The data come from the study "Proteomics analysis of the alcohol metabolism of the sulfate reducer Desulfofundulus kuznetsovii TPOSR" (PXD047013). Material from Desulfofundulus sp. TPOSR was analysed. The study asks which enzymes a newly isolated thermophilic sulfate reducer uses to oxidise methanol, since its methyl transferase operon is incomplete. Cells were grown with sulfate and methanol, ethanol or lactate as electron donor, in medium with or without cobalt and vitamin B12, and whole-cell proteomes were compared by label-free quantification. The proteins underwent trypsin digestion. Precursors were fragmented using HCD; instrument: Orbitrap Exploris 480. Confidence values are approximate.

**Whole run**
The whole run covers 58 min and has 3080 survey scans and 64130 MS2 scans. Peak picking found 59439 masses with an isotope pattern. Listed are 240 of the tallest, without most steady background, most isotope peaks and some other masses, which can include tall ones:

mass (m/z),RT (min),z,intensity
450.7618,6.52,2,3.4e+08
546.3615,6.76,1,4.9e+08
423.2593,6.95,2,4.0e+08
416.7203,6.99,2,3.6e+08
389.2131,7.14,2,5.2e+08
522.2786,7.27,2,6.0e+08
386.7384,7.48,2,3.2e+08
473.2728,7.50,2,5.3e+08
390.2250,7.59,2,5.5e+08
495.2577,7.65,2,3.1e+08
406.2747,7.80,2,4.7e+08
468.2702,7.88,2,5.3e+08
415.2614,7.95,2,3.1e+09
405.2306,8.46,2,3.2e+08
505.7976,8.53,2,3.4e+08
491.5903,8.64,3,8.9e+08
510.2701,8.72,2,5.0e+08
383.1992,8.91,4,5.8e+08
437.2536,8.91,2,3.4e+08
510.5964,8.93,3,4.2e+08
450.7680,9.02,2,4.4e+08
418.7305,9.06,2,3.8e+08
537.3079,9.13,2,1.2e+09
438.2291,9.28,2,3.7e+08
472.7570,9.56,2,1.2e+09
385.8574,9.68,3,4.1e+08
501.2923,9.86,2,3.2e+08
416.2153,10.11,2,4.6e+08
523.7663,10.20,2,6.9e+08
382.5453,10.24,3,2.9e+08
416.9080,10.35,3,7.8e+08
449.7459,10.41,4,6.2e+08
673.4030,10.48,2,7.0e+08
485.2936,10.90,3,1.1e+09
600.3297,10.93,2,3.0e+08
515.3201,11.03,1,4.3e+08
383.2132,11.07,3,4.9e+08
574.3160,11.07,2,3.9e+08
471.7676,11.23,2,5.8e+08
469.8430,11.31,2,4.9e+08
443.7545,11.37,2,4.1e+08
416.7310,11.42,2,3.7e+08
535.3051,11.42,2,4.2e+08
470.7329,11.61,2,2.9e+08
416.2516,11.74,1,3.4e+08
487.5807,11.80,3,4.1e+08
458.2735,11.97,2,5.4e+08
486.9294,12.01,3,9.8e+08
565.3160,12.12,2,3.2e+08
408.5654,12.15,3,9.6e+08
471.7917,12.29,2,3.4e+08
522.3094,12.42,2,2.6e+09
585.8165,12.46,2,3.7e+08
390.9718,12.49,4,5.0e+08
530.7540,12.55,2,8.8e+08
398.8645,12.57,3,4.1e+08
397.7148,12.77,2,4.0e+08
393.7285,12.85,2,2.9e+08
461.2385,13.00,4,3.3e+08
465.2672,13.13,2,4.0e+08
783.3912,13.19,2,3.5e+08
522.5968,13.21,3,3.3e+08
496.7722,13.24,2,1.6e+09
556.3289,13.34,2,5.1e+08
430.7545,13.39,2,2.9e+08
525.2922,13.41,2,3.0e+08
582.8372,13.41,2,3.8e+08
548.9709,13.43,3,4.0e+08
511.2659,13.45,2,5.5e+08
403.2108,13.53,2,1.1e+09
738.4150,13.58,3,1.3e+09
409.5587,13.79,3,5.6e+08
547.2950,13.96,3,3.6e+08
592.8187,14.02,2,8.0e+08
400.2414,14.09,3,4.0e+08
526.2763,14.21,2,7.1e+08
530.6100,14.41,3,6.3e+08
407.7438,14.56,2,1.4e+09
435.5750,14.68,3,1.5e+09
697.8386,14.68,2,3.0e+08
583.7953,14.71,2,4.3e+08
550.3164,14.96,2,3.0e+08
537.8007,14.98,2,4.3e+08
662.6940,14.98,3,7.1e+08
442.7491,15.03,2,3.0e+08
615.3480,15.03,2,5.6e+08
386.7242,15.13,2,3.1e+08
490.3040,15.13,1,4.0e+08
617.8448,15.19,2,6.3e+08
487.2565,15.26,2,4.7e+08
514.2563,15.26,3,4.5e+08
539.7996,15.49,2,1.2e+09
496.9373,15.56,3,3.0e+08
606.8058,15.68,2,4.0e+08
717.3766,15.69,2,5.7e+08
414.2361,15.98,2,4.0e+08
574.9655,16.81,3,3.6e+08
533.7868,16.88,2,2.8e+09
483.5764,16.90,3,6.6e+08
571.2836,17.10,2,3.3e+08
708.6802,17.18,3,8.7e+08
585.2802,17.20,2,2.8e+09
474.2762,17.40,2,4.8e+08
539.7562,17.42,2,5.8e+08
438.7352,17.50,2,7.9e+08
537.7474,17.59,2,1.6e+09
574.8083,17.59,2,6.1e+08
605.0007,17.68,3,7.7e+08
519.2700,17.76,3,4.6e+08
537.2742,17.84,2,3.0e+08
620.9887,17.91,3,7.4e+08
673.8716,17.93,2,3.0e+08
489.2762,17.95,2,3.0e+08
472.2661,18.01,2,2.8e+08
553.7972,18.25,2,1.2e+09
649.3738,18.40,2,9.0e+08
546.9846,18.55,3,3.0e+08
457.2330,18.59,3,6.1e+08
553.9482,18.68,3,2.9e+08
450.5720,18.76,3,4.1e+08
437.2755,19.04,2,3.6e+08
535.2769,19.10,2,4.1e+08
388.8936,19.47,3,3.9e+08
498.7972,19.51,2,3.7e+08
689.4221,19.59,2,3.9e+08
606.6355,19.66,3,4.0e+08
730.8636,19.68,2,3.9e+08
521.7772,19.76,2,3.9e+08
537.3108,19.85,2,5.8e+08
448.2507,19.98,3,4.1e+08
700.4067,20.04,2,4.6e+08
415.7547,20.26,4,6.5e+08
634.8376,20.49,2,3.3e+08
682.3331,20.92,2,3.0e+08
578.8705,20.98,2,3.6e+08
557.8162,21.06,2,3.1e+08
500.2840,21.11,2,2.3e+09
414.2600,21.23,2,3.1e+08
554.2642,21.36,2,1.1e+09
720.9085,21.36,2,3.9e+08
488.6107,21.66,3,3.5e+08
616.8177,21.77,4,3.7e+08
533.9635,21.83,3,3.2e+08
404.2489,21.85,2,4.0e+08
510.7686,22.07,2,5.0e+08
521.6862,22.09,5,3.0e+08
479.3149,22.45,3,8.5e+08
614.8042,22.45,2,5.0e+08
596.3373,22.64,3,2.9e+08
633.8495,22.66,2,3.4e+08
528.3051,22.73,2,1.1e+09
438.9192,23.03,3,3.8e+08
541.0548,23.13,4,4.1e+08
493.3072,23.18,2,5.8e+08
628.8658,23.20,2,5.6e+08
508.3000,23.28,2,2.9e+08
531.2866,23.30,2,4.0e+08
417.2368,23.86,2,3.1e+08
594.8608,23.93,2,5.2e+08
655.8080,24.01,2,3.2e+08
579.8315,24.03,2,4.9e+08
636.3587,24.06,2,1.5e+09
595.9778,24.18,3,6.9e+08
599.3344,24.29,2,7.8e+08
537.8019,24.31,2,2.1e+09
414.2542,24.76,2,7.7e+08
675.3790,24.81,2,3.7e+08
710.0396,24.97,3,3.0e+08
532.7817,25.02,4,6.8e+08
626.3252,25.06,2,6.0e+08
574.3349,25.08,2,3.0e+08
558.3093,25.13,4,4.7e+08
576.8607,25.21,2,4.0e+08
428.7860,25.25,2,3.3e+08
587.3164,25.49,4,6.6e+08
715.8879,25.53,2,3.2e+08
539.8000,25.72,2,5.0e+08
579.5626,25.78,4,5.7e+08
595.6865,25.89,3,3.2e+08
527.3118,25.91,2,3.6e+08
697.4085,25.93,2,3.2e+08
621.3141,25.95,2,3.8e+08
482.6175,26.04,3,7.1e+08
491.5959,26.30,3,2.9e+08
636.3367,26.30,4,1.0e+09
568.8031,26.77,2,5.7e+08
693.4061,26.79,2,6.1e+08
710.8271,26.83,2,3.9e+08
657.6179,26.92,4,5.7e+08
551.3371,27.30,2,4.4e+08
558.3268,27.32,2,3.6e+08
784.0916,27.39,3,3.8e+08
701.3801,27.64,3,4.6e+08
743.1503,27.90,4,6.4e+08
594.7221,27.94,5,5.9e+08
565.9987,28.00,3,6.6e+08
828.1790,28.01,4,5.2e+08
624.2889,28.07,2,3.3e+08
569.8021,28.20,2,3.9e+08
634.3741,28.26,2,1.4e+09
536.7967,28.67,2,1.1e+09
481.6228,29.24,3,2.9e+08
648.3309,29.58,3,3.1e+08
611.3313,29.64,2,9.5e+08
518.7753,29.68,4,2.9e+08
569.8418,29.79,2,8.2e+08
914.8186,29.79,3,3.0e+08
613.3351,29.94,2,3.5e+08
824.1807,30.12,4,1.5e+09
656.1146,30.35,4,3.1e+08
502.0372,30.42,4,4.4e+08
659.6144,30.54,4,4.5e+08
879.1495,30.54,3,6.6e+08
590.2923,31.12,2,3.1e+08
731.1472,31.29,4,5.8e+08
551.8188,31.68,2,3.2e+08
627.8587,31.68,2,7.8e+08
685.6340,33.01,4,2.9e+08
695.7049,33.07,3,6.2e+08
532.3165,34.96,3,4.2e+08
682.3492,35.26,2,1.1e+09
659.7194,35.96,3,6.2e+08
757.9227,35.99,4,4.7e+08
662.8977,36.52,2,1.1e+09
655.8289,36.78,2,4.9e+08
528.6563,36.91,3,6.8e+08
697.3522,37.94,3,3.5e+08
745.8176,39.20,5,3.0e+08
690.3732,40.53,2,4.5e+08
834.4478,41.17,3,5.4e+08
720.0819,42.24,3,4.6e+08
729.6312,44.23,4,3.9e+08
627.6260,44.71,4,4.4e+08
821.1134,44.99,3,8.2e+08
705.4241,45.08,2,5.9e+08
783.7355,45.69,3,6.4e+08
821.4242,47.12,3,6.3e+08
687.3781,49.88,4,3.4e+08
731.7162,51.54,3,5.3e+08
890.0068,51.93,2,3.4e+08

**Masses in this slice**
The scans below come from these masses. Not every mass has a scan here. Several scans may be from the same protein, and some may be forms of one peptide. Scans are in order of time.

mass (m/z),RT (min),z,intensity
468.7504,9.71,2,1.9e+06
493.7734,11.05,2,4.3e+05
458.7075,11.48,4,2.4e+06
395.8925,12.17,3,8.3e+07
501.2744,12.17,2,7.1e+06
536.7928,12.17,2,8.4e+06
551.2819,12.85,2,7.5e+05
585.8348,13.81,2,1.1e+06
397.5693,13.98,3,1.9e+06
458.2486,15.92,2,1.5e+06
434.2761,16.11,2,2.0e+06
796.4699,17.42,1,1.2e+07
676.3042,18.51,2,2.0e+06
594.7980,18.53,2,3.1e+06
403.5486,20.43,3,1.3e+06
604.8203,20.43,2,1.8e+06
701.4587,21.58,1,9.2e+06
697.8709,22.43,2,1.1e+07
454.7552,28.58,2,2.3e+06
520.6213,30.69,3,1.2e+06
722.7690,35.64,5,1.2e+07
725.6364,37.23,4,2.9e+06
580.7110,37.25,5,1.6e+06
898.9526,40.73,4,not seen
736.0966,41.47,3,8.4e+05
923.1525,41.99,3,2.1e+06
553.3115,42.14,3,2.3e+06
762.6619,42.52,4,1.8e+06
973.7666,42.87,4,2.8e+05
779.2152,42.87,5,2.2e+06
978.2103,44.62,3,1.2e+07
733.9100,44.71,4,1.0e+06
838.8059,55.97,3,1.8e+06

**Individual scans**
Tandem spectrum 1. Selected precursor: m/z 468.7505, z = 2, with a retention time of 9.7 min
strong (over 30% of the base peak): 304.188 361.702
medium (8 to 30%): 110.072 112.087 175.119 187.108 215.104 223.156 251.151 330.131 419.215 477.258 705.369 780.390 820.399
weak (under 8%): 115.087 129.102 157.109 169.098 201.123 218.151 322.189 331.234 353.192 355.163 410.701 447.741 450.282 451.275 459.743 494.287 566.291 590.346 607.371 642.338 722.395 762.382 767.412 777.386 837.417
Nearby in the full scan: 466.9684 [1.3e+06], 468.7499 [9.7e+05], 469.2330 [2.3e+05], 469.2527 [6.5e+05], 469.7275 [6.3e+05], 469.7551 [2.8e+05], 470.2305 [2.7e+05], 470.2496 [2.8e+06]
Best hit: VDDLRYR
ID confidence: 35%
Alternatives: DVDLRYR, probability 10%
Ion assignments, taking the likeliest candidate:
361.70 y5^2+
304.19 y4^2+
820.40 y6-NH3
175.12 y1
419.22 y6^2+
705.37 y5-NH3
477.26 y3-NH3
330.13 b3
187.11 a2
215.10 b2
112.09 imm(R-NH3)
762.38 b6
590.35 y4-NH3
459.74 prec-H2O^2+
494.29 y3
722.40 y5
837.42 y6
353.19 y5-NH3^2+
410.70 y6-NH3^2+
157.11 y1-H2O
607.37 y4

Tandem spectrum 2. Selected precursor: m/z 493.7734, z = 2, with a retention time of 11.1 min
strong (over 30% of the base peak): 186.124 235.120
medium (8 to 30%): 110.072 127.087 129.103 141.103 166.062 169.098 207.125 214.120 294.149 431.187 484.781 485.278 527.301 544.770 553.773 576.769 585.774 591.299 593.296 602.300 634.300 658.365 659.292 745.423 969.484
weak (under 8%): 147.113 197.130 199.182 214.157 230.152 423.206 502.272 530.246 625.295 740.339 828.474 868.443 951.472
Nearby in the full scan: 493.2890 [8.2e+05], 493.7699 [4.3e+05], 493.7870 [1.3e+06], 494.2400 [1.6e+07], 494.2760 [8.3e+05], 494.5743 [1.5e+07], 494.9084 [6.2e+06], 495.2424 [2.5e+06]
Best hit: ASGLGVQQAR
ID confidence: 50%
Ion assignments:
485.28 b6
658.37 y6
502.27 y4
828.47 y8

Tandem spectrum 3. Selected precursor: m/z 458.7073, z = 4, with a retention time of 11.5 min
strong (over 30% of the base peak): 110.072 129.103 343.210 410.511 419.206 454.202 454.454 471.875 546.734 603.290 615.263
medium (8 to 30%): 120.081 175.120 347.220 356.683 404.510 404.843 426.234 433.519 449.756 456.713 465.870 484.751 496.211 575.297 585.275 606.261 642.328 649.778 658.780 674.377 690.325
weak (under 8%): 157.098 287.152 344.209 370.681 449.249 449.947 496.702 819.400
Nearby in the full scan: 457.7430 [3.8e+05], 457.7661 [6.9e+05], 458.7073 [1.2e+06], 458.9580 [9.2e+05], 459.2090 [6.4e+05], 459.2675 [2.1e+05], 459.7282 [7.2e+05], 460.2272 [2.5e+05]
Best hit: no peptide assigned

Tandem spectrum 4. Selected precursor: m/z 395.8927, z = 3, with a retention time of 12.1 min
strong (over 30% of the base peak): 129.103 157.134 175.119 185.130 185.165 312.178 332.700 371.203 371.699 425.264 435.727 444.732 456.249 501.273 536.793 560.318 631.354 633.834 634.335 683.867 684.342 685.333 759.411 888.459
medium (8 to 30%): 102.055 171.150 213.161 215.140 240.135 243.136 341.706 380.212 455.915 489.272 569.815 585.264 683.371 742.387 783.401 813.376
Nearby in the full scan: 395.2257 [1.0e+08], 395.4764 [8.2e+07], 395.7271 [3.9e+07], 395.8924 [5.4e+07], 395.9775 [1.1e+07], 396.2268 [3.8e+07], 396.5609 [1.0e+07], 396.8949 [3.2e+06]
Best hit: IALEQAGEKAR
ID confidence: 99%
Ion assignments:
536.79 y10^2+
157.13 a2
631.35 y6
501.27 y9^2+
175.12 y1
560.32 y5
759.41 y7
185.13 b2
435.73 y8-H2O^2+
888.46 y8
444.73 y8^2+
371.70 y7-NH3^2+
371.20 y7-H2O^2+
215.14 LE-CO internal
380.21 y7^2+
683.37 b7
102.06 imm(E)
243.14 LE internal
742.39 y7-NH3

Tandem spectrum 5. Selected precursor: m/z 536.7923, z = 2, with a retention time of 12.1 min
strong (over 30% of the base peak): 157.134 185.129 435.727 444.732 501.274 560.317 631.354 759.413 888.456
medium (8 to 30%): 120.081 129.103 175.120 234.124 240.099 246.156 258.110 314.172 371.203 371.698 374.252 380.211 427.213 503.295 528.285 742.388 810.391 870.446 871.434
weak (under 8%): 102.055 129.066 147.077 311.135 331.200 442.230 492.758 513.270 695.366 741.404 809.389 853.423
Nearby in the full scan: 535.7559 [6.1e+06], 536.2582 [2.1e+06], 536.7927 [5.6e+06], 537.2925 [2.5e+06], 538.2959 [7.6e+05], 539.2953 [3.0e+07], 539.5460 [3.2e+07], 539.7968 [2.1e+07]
Relative to scan 4, the neutral mass is about 113.09 Da lighter. The two peak together, so the shorter may have broken off the longer in the ion source. Shared peaks include that scan's y1, y5, y6, y7, y7^2+, y8, y8^2+ and y9^2+.
Best hit: ALEQAGEKAR
ID confidence: 99%
Ion assignments:
631.35 y6
888.46 y8
157.13 a2
560.32 y5
759.41 y7
185.13 b2
435.73 y8-H2O^2+
444.73 y8^2+
501.27 y9^2+
371.70 y7-NH3^2+
371.20 y7-H2O^2+
742.39 y7-NH3
175.12 y1
314.17 b3
380.21 y7^2+
374.25 y3
240.10 EQ-H2O internal
870.45 y8-H2O
871.43 y8-NH3
258.11 EQ internal
528.29 prec-NH3^2+
246.16 y2
503.30 y4
442.23 b4
102.06 imm(E)
129.07 AG internal
741.40 y7-H2O
492.76 y9-NH3^2+
513.27 b5

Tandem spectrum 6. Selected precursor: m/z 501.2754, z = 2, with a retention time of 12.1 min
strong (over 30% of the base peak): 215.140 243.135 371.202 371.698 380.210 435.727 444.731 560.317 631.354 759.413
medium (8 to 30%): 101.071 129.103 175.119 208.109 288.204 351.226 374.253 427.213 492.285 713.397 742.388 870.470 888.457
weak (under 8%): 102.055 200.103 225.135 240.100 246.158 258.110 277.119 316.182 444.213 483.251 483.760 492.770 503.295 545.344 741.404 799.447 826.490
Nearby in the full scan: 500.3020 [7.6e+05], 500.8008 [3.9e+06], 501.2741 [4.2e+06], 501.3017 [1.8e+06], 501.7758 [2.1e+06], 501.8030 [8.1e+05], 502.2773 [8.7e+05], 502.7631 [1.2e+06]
Relative to scan 5, the neutral mass is about 71.03 Da lighter. The two peak together, so the shorter may have broken off the longer in the ion source. Recurring here: scan 5's y3, y4, y5, y6, y7, y7^2+, y8 and y8^2+. Moved by the same mass: scan 5's b3 to 243.14 (b2 here).
Best hit: LEQAGEKAR
ID confidence: 99%
Ion assignments:
759.41 y7
631.35 y6
560.32 y5
371.70 y7-NH3^2+
215.14 a2
371.20 y7-H2O^2+
435.73 y8-H2O^2+
243.14 b2
444.73 y8^2+
380.21 y7^2+
101.07 imm(Q)
742.39 y7-NH3
888.46 y8
175.12 y1
374.25 y3
102.06 imm(E)
741.40 y7-H2O
503.30 y4
246.16 y2
258.11 EQ internal
240.10 EQ-H2O internal
200.10 QA internal
316.18 y6^2+

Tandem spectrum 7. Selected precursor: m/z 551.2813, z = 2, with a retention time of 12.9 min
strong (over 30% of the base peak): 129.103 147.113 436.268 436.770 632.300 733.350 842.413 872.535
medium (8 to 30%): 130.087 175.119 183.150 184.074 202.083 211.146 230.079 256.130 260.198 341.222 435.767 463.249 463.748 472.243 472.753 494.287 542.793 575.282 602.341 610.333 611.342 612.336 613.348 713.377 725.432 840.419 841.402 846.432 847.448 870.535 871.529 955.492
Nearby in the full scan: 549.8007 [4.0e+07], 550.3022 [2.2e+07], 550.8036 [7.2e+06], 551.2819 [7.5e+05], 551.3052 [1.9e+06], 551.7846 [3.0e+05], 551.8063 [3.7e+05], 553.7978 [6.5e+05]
Best hit: TGPLTGPSTDR
ID confidence: 99%
Ion assignments:
733.35 y7
632.30 y6
575.28 y5
175.12 y1
846.43 y8
472.24 y9^2+
256.13 b3

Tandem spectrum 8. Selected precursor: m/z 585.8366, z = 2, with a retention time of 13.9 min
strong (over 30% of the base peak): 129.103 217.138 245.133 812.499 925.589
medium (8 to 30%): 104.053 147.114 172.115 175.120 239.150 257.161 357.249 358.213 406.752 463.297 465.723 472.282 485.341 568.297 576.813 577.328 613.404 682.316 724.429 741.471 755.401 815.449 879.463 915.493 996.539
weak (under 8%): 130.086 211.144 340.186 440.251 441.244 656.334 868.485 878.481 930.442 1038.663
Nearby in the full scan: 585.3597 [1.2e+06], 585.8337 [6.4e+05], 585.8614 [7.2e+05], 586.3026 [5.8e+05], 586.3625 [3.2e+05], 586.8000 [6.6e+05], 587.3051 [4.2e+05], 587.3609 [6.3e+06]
Best hit: VRDVGEVIQR
ID confidence: 90%
Ion assignments:
175.12 y1
577.33 prec-NH3^2+
915.49 y8
996.54 b9
239.15 b2-NH3
755.40 b7
868.49 b8
656.33 b6
Probably mixed in: MIIAQQKPIK/2 at m/z 585.36, with y1 147.11, b2 245.13, y3 357.25, b3 358.21, y4 485.34, y5 613.40, y7 812.50, y9 1038.66

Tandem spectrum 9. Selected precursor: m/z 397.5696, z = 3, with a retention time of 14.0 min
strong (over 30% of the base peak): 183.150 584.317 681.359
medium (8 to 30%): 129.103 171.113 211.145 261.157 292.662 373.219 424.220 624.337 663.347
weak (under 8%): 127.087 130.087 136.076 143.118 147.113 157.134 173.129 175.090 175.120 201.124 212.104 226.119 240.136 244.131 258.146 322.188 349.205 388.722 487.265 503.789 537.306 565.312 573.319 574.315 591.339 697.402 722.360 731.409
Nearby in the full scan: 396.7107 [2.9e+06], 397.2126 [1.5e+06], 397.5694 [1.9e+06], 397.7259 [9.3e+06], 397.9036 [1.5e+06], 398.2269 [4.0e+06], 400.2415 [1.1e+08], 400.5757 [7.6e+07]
Best hit: AIFKEIKEGR
ID confidence: 90%
Ion assignments:
503.79 y8^2+
157.13 a2
731.41 y6
175.12 y1

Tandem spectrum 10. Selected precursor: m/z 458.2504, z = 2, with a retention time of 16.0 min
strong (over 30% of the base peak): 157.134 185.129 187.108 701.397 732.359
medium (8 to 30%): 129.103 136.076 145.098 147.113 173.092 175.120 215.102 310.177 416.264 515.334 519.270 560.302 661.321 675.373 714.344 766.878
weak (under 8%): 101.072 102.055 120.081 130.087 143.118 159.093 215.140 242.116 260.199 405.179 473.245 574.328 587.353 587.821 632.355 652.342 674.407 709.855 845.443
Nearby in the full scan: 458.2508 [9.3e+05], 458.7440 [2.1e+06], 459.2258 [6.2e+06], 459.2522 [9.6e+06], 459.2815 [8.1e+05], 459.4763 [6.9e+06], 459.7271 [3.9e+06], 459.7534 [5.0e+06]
Best hit: DVGEVIQR
ID confidence: 98%
Ion assignments:
701.40 y6
187.11 a2
175.12 y1
515.33 y4
215.10 b2
416.26 y3
102.06 imm(E)
101.07 imm(Q)

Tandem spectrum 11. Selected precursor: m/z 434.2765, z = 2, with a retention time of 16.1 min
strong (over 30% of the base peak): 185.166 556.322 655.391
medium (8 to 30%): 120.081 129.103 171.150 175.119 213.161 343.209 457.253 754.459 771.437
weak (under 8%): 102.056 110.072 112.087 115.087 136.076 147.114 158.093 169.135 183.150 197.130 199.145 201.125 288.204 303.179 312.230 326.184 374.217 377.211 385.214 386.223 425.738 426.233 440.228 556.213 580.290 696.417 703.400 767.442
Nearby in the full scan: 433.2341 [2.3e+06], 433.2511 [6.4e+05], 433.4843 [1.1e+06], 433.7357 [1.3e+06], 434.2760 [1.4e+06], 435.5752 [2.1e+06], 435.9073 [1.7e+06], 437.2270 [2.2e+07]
Best hit: LVVVNPAR
ID confidence: 99%
Ion assignments:
655.39 y6
185.17 a2
556.32 y5
213.16 b2
457.25 y4
175.12 y1
754.46 y7
171.15 VV-CO internal
343.21 y3
199.15 VV internal
326.18 y3-NH3
312.23 b3
440.23 y4-NH3
158.09 y1-NH3
112.09 imm(R-NH3)

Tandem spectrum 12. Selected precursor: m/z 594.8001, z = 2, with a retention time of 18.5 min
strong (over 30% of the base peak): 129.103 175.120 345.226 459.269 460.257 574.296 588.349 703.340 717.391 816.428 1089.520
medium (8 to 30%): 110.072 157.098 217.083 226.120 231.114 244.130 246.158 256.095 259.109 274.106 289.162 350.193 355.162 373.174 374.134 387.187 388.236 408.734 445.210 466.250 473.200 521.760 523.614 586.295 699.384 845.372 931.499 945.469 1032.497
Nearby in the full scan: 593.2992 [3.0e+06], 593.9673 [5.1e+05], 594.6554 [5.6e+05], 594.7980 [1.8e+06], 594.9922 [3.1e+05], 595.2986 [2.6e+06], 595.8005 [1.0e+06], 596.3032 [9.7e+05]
Best hit: VGSELEDAVNR
ID confidence: 99%
Ion assignments:
703.34 y6
816.43 y7
574.30 y5
1089.52 y10
129.10 a2
459.27 y4
175.12 y1
157.10 b2
1032.50 y9
945.47 y8
217.08 SE internal
355.16 b4-H2O
244.13 b3
373.17 b4
274.11 GSE internal
289.16 y2
256.10 GSE-H2O internal
388.24 y3
226.12 b3-H2O
387.19 GSEL internal

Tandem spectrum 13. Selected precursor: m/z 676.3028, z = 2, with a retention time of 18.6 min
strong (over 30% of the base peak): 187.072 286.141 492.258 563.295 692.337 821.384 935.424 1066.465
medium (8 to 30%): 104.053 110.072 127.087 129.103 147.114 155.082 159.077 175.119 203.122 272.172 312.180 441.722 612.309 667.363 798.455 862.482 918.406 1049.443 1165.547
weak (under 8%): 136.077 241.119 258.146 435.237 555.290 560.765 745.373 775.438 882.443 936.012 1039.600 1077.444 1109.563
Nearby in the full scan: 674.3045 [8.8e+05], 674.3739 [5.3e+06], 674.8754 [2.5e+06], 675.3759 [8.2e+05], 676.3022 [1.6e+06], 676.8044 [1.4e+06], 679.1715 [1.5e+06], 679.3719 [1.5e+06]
Best hit: no reliable match

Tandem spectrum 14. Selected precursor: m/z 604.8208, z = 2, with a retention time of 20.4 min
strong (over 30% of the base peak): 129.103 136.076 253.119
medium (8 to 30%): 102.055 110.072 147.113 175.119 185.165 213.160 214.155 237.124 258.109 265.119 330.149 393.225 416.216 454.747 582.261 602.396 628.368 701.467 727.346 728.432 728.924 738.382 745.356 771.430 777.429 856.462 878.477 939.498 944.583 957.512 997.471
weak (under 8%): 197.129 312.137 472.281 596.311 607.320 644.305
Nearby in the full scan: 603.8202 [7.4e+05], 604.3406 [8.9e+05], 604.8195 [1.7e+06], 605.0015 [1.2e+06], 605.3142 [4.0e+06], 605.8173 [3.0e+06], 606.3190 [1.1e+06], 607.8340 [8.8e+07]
Best hit: SDKTGLVDFAR
ID confidence: 90%
Ion assignments:
878.48 y8
777.43 y7
393.23 y3
175.12 y1
607.32 y5

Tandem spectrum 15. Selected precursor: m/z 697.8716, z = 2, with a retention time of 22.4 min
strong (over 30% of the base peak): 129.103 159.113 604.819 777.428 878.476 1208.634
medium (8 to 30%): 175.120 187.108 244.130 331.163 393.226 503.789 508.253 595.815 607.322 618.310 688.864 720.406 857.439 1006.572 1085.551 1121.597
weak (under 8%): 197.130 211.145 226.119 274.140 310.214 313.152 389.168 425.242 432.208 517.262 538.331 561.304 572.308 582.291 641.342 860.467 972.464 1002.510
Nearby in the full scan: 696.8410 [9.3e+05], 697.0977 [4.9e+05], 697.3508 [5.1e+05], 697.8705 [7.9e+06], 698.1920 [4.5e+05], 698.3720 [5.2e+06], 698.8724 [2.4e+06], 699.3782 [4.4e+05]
Relative to scan 14, the neutral mass is about 186.10 Da heavier. Shared peaks include that scan's y1, y3, y5, y7 and y8.
Best hit: SVSDKTGLVDFAR
ID confidence: 99%
Ion assignments:
878.48 y8
777.43 y7
159.11 a2
604.82 y11^2+
1208.63 y11
393.23 y3
187.11 b2
503.79 y9^2+
607.32 y5
1006.57 y9
688.86 prec-H2O^2+
508.25 y4
618.31 b6
1121.60 y10
331.16 SDK internal
175.12 y1
720.41 y6
244.13 DK internal
595.82 y11-H2O^2+
313.15 SDK-H2O internal
561.30 y10^2+
860.47 y8-H2O
1002.51 b10
389.17 b4
517.26 b5
432.21 SDKT internal
274.14 b3

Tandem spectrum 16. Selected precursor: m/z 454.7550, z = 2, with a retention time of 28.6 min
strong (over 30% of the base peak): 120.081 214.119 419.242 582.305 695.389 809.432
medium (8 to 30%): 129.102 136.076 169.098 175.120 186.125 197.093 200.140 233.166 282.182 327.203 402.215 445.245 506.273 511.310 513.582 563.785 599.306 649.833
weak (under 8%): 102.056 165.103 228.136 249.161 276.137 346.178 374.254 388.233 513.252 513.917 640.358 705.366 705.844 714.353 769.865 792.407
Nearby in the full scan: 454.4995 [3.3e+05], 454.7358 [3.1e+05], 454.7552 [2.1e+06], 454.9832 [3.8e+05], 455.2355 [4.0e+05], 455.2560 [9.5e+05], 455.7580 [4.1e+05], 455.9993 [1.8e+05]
Best hit: VNLYPFR
ID confidence: 99%
Ion assignments:
419.24 y3
695.39 y5
582.31 y4
214.12 b2
809.43 y6
120.08 imm(F)
175.12 y1
402.22 y3-NH3
197.09 b2-NH3
136.08 imm(Y)
327.20 b3
200.14 NL-CO internal
186.13 a2
228.14 NL internal
792.41 y6-NH3

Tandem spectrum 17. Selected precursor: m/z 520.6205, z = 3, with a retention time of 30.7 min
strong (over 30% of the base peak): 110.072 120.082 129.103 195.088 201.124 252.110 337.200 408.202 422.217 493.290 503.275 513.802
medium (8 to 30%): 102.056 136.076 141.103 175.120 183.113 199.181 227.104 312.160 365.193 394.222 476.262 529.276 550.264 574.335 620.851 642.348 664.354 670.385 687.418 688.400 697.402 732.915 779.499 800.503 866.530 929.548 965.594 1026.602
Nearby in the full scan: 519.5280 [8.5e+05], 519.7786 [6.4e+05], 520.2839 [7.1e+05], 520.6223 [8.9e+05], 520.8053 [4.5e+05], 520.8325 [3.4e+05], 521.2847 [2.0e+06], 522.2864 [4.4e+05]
Best hit: EVTGFPEILDGRVK
ID confidence: 90%
Ion assignments:
513.80 y9^2+
129.10 y1-H2O
201.12 a2
120.08 imm(F)
687.42 y6
102.06 a1
574.34 y5
800.50 y7
312.16 b3-H2O
1026.60 y9
929.55 y8

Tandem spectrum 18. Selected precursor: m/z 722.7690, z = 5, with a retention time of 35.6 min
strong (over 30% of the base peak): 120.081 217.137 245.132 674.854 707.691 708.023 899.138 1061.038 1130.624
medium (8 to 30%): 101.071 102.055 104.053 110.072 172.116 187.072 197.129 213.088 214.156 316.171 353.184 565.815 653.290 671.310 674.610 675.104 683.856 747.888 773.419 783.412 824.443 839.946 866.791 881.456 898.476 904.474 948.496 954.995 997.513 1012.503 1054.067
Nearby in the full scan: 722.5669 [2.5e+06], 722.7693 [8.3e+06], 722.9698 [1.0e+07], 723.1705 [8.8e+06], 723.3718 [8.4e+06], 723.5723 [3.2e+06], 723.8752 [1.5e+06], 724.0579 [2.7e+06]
Best hit: QIQGDEPFPPAWHISVELAQPLRYGENPHQR
ID confidence: 90%
Ion assignments:
899.14 y23^3+
217.14 PF-CO internal
245.13 PF internal
674.85 y11-H2O^2+
120.08 imm(F)
683.86 y11^2+
866.79 y22^3+
997.51 y17^2+
214.16 a2
783.41 y13^2+
671.31 b6
101.07 a1
653.29 b6-H2O
904.47 y15^2+
102.06 imm(E)
353.18 b3-NH3
839.95 y14^2+
747.89 y12^2+
187.07 GE internal
110.07 imm(H)
1054.07 y18^2+

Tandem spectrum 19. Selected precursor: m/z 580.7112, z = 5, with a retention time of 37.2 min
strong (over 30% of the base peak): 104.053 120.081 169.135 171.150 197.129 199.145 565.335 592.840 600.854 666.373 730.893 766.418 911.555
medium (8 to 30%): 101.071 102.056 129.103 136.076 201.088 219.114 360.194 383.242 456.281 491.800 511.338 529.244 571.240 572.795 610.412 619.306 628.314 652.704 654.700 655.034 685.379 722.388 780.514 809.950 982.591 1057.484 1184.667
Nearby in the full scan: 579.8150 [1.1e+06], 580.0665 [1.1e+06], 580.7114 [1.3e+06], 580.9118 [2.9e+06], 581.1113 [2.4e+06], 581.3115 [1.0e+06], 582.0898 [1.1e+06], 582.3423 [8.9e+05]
Best hit: VVTEKQPSEEQLAEMAFAMAVVKHVK
ID confidence: 99%
Ion assignments:
171.15 a2
199.15 b2
600.85 y11^2+
565.34 y10^2+
730.89 y13^2+
666.37 y12^2+
120.08 imm(F)
104.05 imm(M)
766.42 y14^2+
911.56 y8
780.51 y7
628.31 b11^2+
982.59 y9
491.80 y9^2+
129.10 y1-H2O
101.07 imm(Q)
102.06 imm(E)
619.31 b11-H2O^2+
383.24 y3
610.41 y5
571.24 PSEEQ internal
511.34 y4
219.11 AF internal
456.28 y8^2+
722.39 y13-NH3^2+
201.09 AE internal

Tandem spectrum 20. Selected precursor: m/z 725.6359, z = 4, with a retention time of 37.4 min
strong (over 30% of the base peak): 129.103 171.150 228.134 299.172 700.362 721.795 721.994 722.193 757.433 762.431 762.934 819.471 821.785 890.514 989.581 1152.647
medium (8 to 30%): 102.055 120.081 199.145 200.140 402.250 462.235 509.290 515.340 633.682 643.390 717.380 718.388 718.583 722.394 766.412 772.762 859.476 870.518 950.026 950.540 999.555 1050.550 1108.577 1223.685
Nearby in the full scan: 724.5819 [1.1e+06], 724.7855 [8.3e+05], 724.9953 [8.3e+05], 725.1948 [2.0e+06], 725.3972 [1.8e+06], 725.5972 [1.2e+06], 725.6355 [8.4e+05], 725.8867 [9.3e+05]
Best hit: VVTEKQPSEEQLAEMAFAMAVVKHVK
ID confidence: 60%
Ion assignments:
129.10 y1-H2O
171.15 a2
120.08 imm(F)
1050.55 y19-H2O^2+
199.15 b2
766.41 y14^2+
102.06 imm(E)

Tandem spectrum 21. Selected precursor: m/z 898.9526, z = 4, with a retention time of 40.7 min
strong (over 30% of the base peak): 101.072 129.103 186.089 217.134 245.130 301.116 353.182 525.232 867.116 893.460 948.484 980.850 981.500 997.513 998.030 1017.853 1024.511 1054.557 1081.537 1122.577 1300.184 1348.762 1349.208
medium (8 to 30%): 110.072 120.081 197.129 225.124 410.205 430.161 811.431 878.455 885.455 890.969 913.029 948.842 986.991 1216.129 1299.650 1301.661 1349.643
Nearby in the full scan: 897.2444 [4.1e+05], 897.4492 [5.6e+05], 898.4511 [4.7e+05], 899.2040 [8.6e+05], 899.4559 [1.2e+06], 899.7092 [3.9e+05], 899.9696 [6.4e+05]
Best hit: (-17.03)-QIQGDEPFPPAWHISVELAQPLRYGENPHQR
ID confidence: 90%
Ion assignments:
353.18 b3
981.50 b26^3+
301.12 QGD internal
525.23 b5
101.07 imm(Q)
997.51 y17^2+
1122.58 y19^2+
225.12 b2
410.21 b4
197.13 a2
430.16 QGDE internal
120.08 imm(F)
110.07 imm(H)

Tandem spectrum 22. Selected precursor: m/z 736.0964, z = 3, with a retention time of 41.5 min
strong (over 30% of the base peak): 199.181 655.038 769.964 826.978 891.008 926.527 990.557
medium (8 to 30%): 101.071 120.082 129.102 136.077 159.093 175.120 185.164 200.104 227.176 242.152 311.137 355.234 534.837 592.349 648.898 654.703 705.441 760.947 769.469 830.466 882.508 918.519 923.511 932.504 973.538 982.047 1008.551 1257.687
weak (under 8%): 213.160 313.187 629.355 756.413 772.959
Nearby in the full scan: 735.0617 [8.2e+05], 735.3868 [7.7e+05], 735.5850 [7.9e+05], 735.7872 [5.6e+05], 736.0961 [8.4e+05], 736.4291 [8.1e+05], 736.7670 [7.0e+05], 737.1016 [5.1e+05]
Best hit: ILQAQDQLLDLAVNRVGALR
ID confidence: 99%
Ion assignments:
926.53 y17^2+
826.98 y15^2+
990.56 y18^2+
891.01 y16^2+
199.18 a2
769.96 y14^2+ 13C
982.05 y18-NH3^2+
769.47 y14^2+
101.07 imm(Q)
534.84 y10^2+
648.90 y12^2+
227.18 b2
705.44 y13^2+
355.23 b3
175.12 y1
592.35 y11^2+
200.10 QA internal
242.15 LQ internal
760.95 y14-NH3^2+
313.19 LQA internal

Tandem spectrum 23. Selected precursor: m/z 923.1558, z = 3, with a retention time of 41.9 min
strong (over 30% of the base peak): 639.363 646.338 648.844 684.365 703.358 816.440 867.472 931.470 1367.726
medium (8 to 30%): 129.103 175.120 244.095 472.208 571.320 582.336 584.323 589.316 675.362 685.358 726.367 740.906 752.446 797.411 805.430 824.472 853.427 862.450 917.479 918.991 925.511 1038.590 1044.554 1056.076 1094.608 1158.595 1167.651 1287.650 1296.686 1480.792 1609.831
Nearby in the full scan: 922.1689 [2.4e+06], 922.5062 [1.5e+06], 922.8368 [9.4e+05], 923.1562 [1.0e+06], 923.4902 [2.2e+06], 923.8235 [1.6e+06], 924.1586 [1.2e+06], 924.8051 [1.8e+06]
Best hit: ETIARPGVTLEEAIENIDIGGPAM(+15.99)VR
ID confidence: 99%
Ion assignments:
703.36 y7
931.47 y9
684.37 b13^2+
646.34 y6
1367.73 b13
648.84 b12^2+
639.36 y7-CH4SO
816.44 y8
867.47 y9-CH4SO
571.32 b5
1158.60 y11
1287.65 y12
589.32 y5
824.47 b8
1480.79 b14
918.99 b17^2+
1296.69 b12
584.32 b11^2+
1167.65 b11
1044.55 y10
1038.59 b10
917.48 prec-NH3^3+
805.43 b15^2+
740.91 b14^2+
752.45 y8-CH4SO
175.12 y1
1609.83 b15
582.34 y6-CH4SO
925.51 b9
675.36 b13-H2O^2+
862.45 b16^2+
244.10 EN internal
472.21 ENID internal

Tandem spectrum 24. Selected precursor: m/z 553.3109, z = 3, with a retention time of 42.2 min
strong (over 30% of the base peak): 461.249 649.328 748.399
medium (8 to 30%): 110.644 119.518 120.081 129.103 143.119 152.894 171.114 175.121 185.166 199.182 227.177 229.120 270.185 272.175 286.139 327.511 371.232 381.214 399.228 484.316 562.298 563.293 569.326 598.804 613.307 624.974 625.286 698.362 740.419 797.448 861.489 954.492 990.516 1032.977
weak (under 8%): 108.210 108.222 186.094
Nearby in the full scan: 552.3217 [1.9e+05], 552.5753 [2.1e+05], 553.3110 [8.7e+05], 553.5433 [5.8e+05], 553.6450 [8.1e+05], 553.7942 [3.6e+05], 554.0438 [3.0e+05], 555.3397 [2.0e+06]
Best hit: GLVELGVEIVSTGGTAR
ID confidence: 99%
Ion assignments:
649.33 y7
461.25 y5
748.40 y8
143.12 a2
562.30 y6
399.23 b4
797.45 b8
171.11 b2
990.52 y10
861.49 y9
270.19 b3
569.33 b6
371.23 a4
286.14 GVE internal
175.12 y1
229.12 VE internal
381.21 b4-H2O

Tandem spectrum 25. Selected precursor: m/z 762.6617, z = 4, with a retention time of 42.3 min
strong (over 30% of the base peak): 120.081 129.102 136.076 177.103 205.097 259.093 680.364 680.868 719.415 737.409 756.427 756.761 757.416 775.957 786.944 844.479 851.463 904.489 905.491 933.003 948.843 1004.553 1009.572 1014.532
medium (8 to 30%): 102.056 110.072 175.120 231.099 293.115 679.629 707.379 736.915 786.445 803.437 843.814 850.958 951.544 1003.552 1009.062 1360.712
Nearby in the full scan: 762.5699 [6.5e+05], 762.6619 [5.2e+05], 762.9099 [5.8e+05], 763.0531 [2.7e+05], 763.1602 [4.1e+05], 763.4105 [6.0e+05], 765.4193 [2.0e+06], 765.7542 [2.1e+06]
Best hit: GFEGQYVHLDLTHLGEALVAERLPQVR
ID confidence: 90%
Ion assignments:
136.08 imm(Y)
756.76 y20^3+ 13C
177.10 a2
719.42 y13^2+
905.49 y24^3+
844.48 y15^2+
775.96 y14^2+
205.10 b2
1009.57 y18^2+ 13C
120.08 imm(F)
756.43 y20^3+
110.07 imm(H)
843.81 y22^3+
1009.06 y18^2+
102.06 imm(E)
175.12 y1
951.54 y17^2+

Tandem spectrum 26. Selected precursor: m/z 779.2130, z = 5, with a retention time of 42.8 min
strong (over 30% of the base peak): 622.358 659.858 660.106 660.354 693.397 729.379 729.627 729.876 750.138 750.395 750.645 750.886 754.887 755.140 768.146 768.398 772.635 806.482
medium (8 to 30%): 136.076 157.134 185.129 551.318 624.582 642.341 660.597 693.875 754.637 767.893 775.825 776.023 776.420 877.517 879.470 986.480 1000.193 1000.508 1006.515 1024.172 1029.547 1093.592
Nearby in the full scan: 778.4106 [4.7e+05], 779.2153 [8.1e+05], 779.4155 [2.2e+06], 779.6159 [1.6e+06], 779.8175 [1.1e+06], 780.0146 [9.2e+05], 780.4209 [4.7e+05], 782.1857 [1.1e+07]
Best hit: ALAEGKVSDDLRLELAREAFAHTAAYDTAIAAYLQK
ID confidence: 90%
Ion assignments:
750.40 y14^2+
693.40 y6
806.48 y7
622.36 y5
986.48 b10
877.52 y8
157.13 a2
1093.59 y10
551.32 y4
136.08 imm(Y)
879.47 b25^3+
185.13 b2

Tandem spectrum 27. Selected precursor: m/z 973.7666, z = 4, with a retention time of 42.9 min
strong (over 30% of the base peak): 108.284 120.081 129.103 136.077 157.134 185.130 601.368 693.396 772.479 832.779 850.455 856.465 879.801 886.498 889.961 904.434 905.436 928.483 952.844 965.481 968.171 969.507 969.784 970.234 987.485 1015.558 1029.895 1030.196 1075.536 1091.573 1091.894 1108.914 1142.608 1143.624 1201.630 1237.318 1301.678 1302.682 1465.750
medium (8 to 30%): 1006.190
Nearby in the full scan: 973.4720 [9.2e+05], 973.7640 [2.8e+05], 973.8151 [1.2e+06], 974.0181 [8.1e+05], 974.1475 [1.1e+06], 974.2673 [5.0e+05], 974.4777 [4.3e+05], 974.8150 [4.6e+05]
Best hit: ALAEGKVSDDLRLELAREAFAHTAAYDTAIAAYLQK
ID confidence: 60%
Ion assignments:
969.51 y26^3+
879.80 y24^3+
120.08 imm(F)
693.40 y6
129.10 y1-H2O
185.13 b2
136.08 imm(Y)
157.13 a2

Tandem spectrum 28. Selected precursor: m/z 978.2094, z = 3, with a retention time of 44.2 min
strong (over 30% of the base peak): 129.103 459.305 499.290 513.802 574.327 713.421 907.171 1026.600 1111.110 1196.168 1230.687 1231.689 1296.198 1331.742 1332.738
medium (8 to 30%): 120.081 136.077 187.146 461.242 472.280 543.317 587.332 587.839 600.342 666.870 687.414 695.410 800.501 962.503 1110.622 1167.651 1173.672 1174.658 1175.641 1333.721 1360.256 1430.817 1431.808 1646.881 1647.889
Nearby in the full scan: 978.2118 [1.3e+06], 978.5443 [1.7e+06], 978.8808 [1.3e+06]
Against scan 17, the neutral mass is about 1372.77 Da heavier. Shared peaks include scan 17's y5, y6, y7, y9 and y9^2+.
Best hit: TLKEAGLPVTYISEVTGFPEILDGRVK
ID confidence: 99%
Ion assignments:
1026.60 y9
129.10 y1-H2O
1332.74 y12 13C
713.42 b7
513.80 y9^2+
459.31 y4
1230.69 y11
1331.74 y12
574.33 y5
472.28 b4
1647.89 y15 13C
687.41 y6
1173.67 b11
187.15 a2
136.08 imm(Y)
587.84 b11^2+ 13C
543.32 b5
1646.88 y15
587.33 b11^2+
695.41 b7-H2O
800.50 y7
600.34 b6
120.08 imm(F)
461.24 PVTY internal
1430.82 y13

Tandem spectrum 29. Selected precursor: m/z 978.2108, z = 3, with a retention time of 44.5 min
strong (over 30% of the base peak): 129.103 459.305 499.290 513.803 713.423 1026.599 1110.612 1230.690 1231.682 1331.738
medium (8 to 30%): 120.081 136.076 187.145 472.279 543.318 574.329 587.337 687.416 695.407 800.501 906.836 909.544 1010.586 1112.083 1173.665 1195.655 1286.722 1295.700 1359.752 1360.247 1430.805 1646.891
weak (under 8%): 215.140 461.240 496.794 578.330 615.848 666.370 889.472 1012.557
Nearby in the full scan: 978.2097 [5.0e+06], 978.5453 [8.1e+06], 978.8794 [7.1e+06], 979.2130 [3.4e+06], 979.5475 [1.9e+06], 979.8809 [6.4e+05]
The same precursor as scan 28 and at about the same time. The peaks in common include that scan's y6, y7, y9, y9^2+, y11, y12, y13 and y15.
Best hit: TLKEAGLPVTYISEVTGFPEILDGRVK
ID confidence: 99%
Ion assignments:
1026.60 y9
129.10 y1-H2O
1110.61 y20^2+
1331.74 y12
713.42 b7
513.80 y9^2+
1230.69 y11
459.31 y4
187.15 a2
1173.67 b11
574.33 y5
472.28 b4
1295.70 y24^2+
1195.66 y22^2+
687.42 y6
1360.25 y25^2+ 13C
1646.89 y15
1430.81 y13
906.84 y25^3+
587.34 b11^2+
543.32 b5
136.08 imm(Y)
800.50 y7
1010.59 b10
120.08 imm(F)
695.41 b7-H2O
1359.75 y25^2+
909.54 b9
461.24 PVTY internal
215.14 b2
578.33 b11-H2O^2+
666.37 y12^2+
496.79 b10-H2O^2+
615.85 y11^2+

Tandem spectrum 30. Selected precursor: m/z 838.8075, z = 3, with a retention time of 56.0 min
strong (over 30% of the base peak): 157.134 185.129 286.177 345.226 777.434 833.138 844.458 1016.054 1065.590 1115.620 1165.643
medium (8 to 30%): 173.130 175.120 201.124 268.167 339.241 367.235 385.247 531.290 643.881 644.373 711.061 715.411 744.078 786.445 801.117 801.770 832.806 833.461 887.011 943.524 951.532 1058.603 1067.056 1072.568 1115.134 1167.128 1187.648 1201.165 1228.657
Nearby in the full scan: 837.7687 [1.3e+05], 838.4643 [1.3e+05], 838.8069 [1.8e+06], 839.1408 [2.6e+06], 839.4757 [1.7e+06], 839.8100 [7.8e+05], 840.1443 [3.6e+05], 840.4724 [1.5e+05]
Best hit: no reliable match

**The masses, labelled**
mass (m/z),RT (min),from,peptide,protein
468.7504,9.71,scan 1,VDDLRYR (only a guess),-
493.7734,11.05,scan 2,ASGLGVQQAR (uncertain),"Flagellar basal-body rod protein FlgG (A0A1M6FVE1), if the peptide is right"
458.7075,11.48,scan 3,not assigned,-
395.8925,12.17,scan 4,IALEQAGEKAR,purH
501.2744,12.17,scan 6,LEQAGEKAR,purH
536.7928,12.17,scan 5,ALEQAGEKAR,purH
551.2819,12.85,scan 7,TGPLTGPSTDR,purH
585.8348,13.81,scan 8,VRDVGEVIQR,hrcA
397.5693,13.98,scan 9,AIFKEIKEGR,succinate dehydrogenase (A0A1M6BKN0)
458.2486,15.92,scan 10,DVGEVIQR,hrcA
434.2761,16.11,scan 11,LVVVNPAR,purH
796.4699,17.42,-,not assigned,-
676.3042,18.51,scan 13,not assigned,-
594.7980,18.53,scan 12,VGSELEDAVNR,succinate dehydrogenase (A0A1M6BKN0)
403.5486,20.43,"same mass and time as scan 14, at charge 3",SDKTGLVDFAR,purH
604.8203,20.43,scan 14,SDKTGLVDFAR,purH
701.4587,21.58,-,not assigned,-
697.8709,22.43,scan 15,SVSDKTGLVDFAR,purH
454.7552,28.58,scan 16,VNLYPFR,purH
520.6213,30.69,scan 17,EVTGFPEILDGRVK,purH
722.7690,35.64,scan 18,QIQGDEPFPPAWHISVELAQPLRYGENPHQR,purH
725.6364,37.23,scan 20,VVTEKQPSEEQLAEMAFAMAVVKHVK (uncertain),"purH, if the peptide is right"
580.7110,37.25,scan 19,VVTEKQPSEEQLAEMAFAMAVVKHVK,purH
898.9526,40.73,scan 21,(-17.03)-QIQGDEPFPPAWHISVELAQPLRYGENPHQR,purH
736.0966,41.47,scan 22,ILQAQDQLLDLAVNRVGALR,Flagellar basal-body rod protein FlgG (A0A1M6FVE1)
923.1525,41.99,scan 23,ETIARPGVTLEEAIENIDIGGPAM(+15.99)VR,purH
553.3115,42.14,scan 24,GLVELGVEIVSTGGTAR,purH
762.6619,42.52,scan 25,GFEGQYVHLDLTHLGEALVAERLPQVR,succinate dehydrogenase (A0A1M6BKN0)
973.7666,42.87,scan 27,ALAEGKVSDDLRLELAREAFAHTAAYDTAIAAYLQK (uncertain),"purH, if the peptide is right"
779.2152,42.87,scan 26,ALAEGKVSDDLRLELAREAFAHTAAYDTAIAAYLQK,purH
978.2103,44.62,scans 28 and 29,TLKEAGLPVTYISEVTGFPEILDGRVK,purH
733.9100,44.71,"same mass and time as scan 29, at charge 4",TLKEAGLPVTYISEVTGFPEILDGRVK,purH
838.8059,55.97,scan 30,not assigned,-

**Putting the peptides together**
- Scans 4, 5, 6, 7, 11, 14, 15, 16, 17, 18, 19, 21, 23, 24, 26, 28 and 29: 15 peptides of Bifunctional purine biosynthesis protein PurH (purH, A0A1M6IV41, Desulfofundulus thermosubterraneus). These scans cover residues 6-62, 97-129, 139-146, 153-219, 350-360, 387-412 and 440-450 of its 510 residues. Scans 20 and 27 may belong here too.
- Scans 8 and 10: 2 peptides of Heat-inducible transcription repressor HrcA (hrcA, A0A6N7INT6, Desulfofundulus thermobenzoicus). These scans cover residues 101-110 of its 348 residues.
- Scans 9, 12 and 25: 3 peptides of succinate dehydrogenase (SAMN02745219_00429, A0A1M6BKN0, Desulfofundulus thermosubterraneus). These scans cover residues 277-313 and 451-461 of its 560 residues.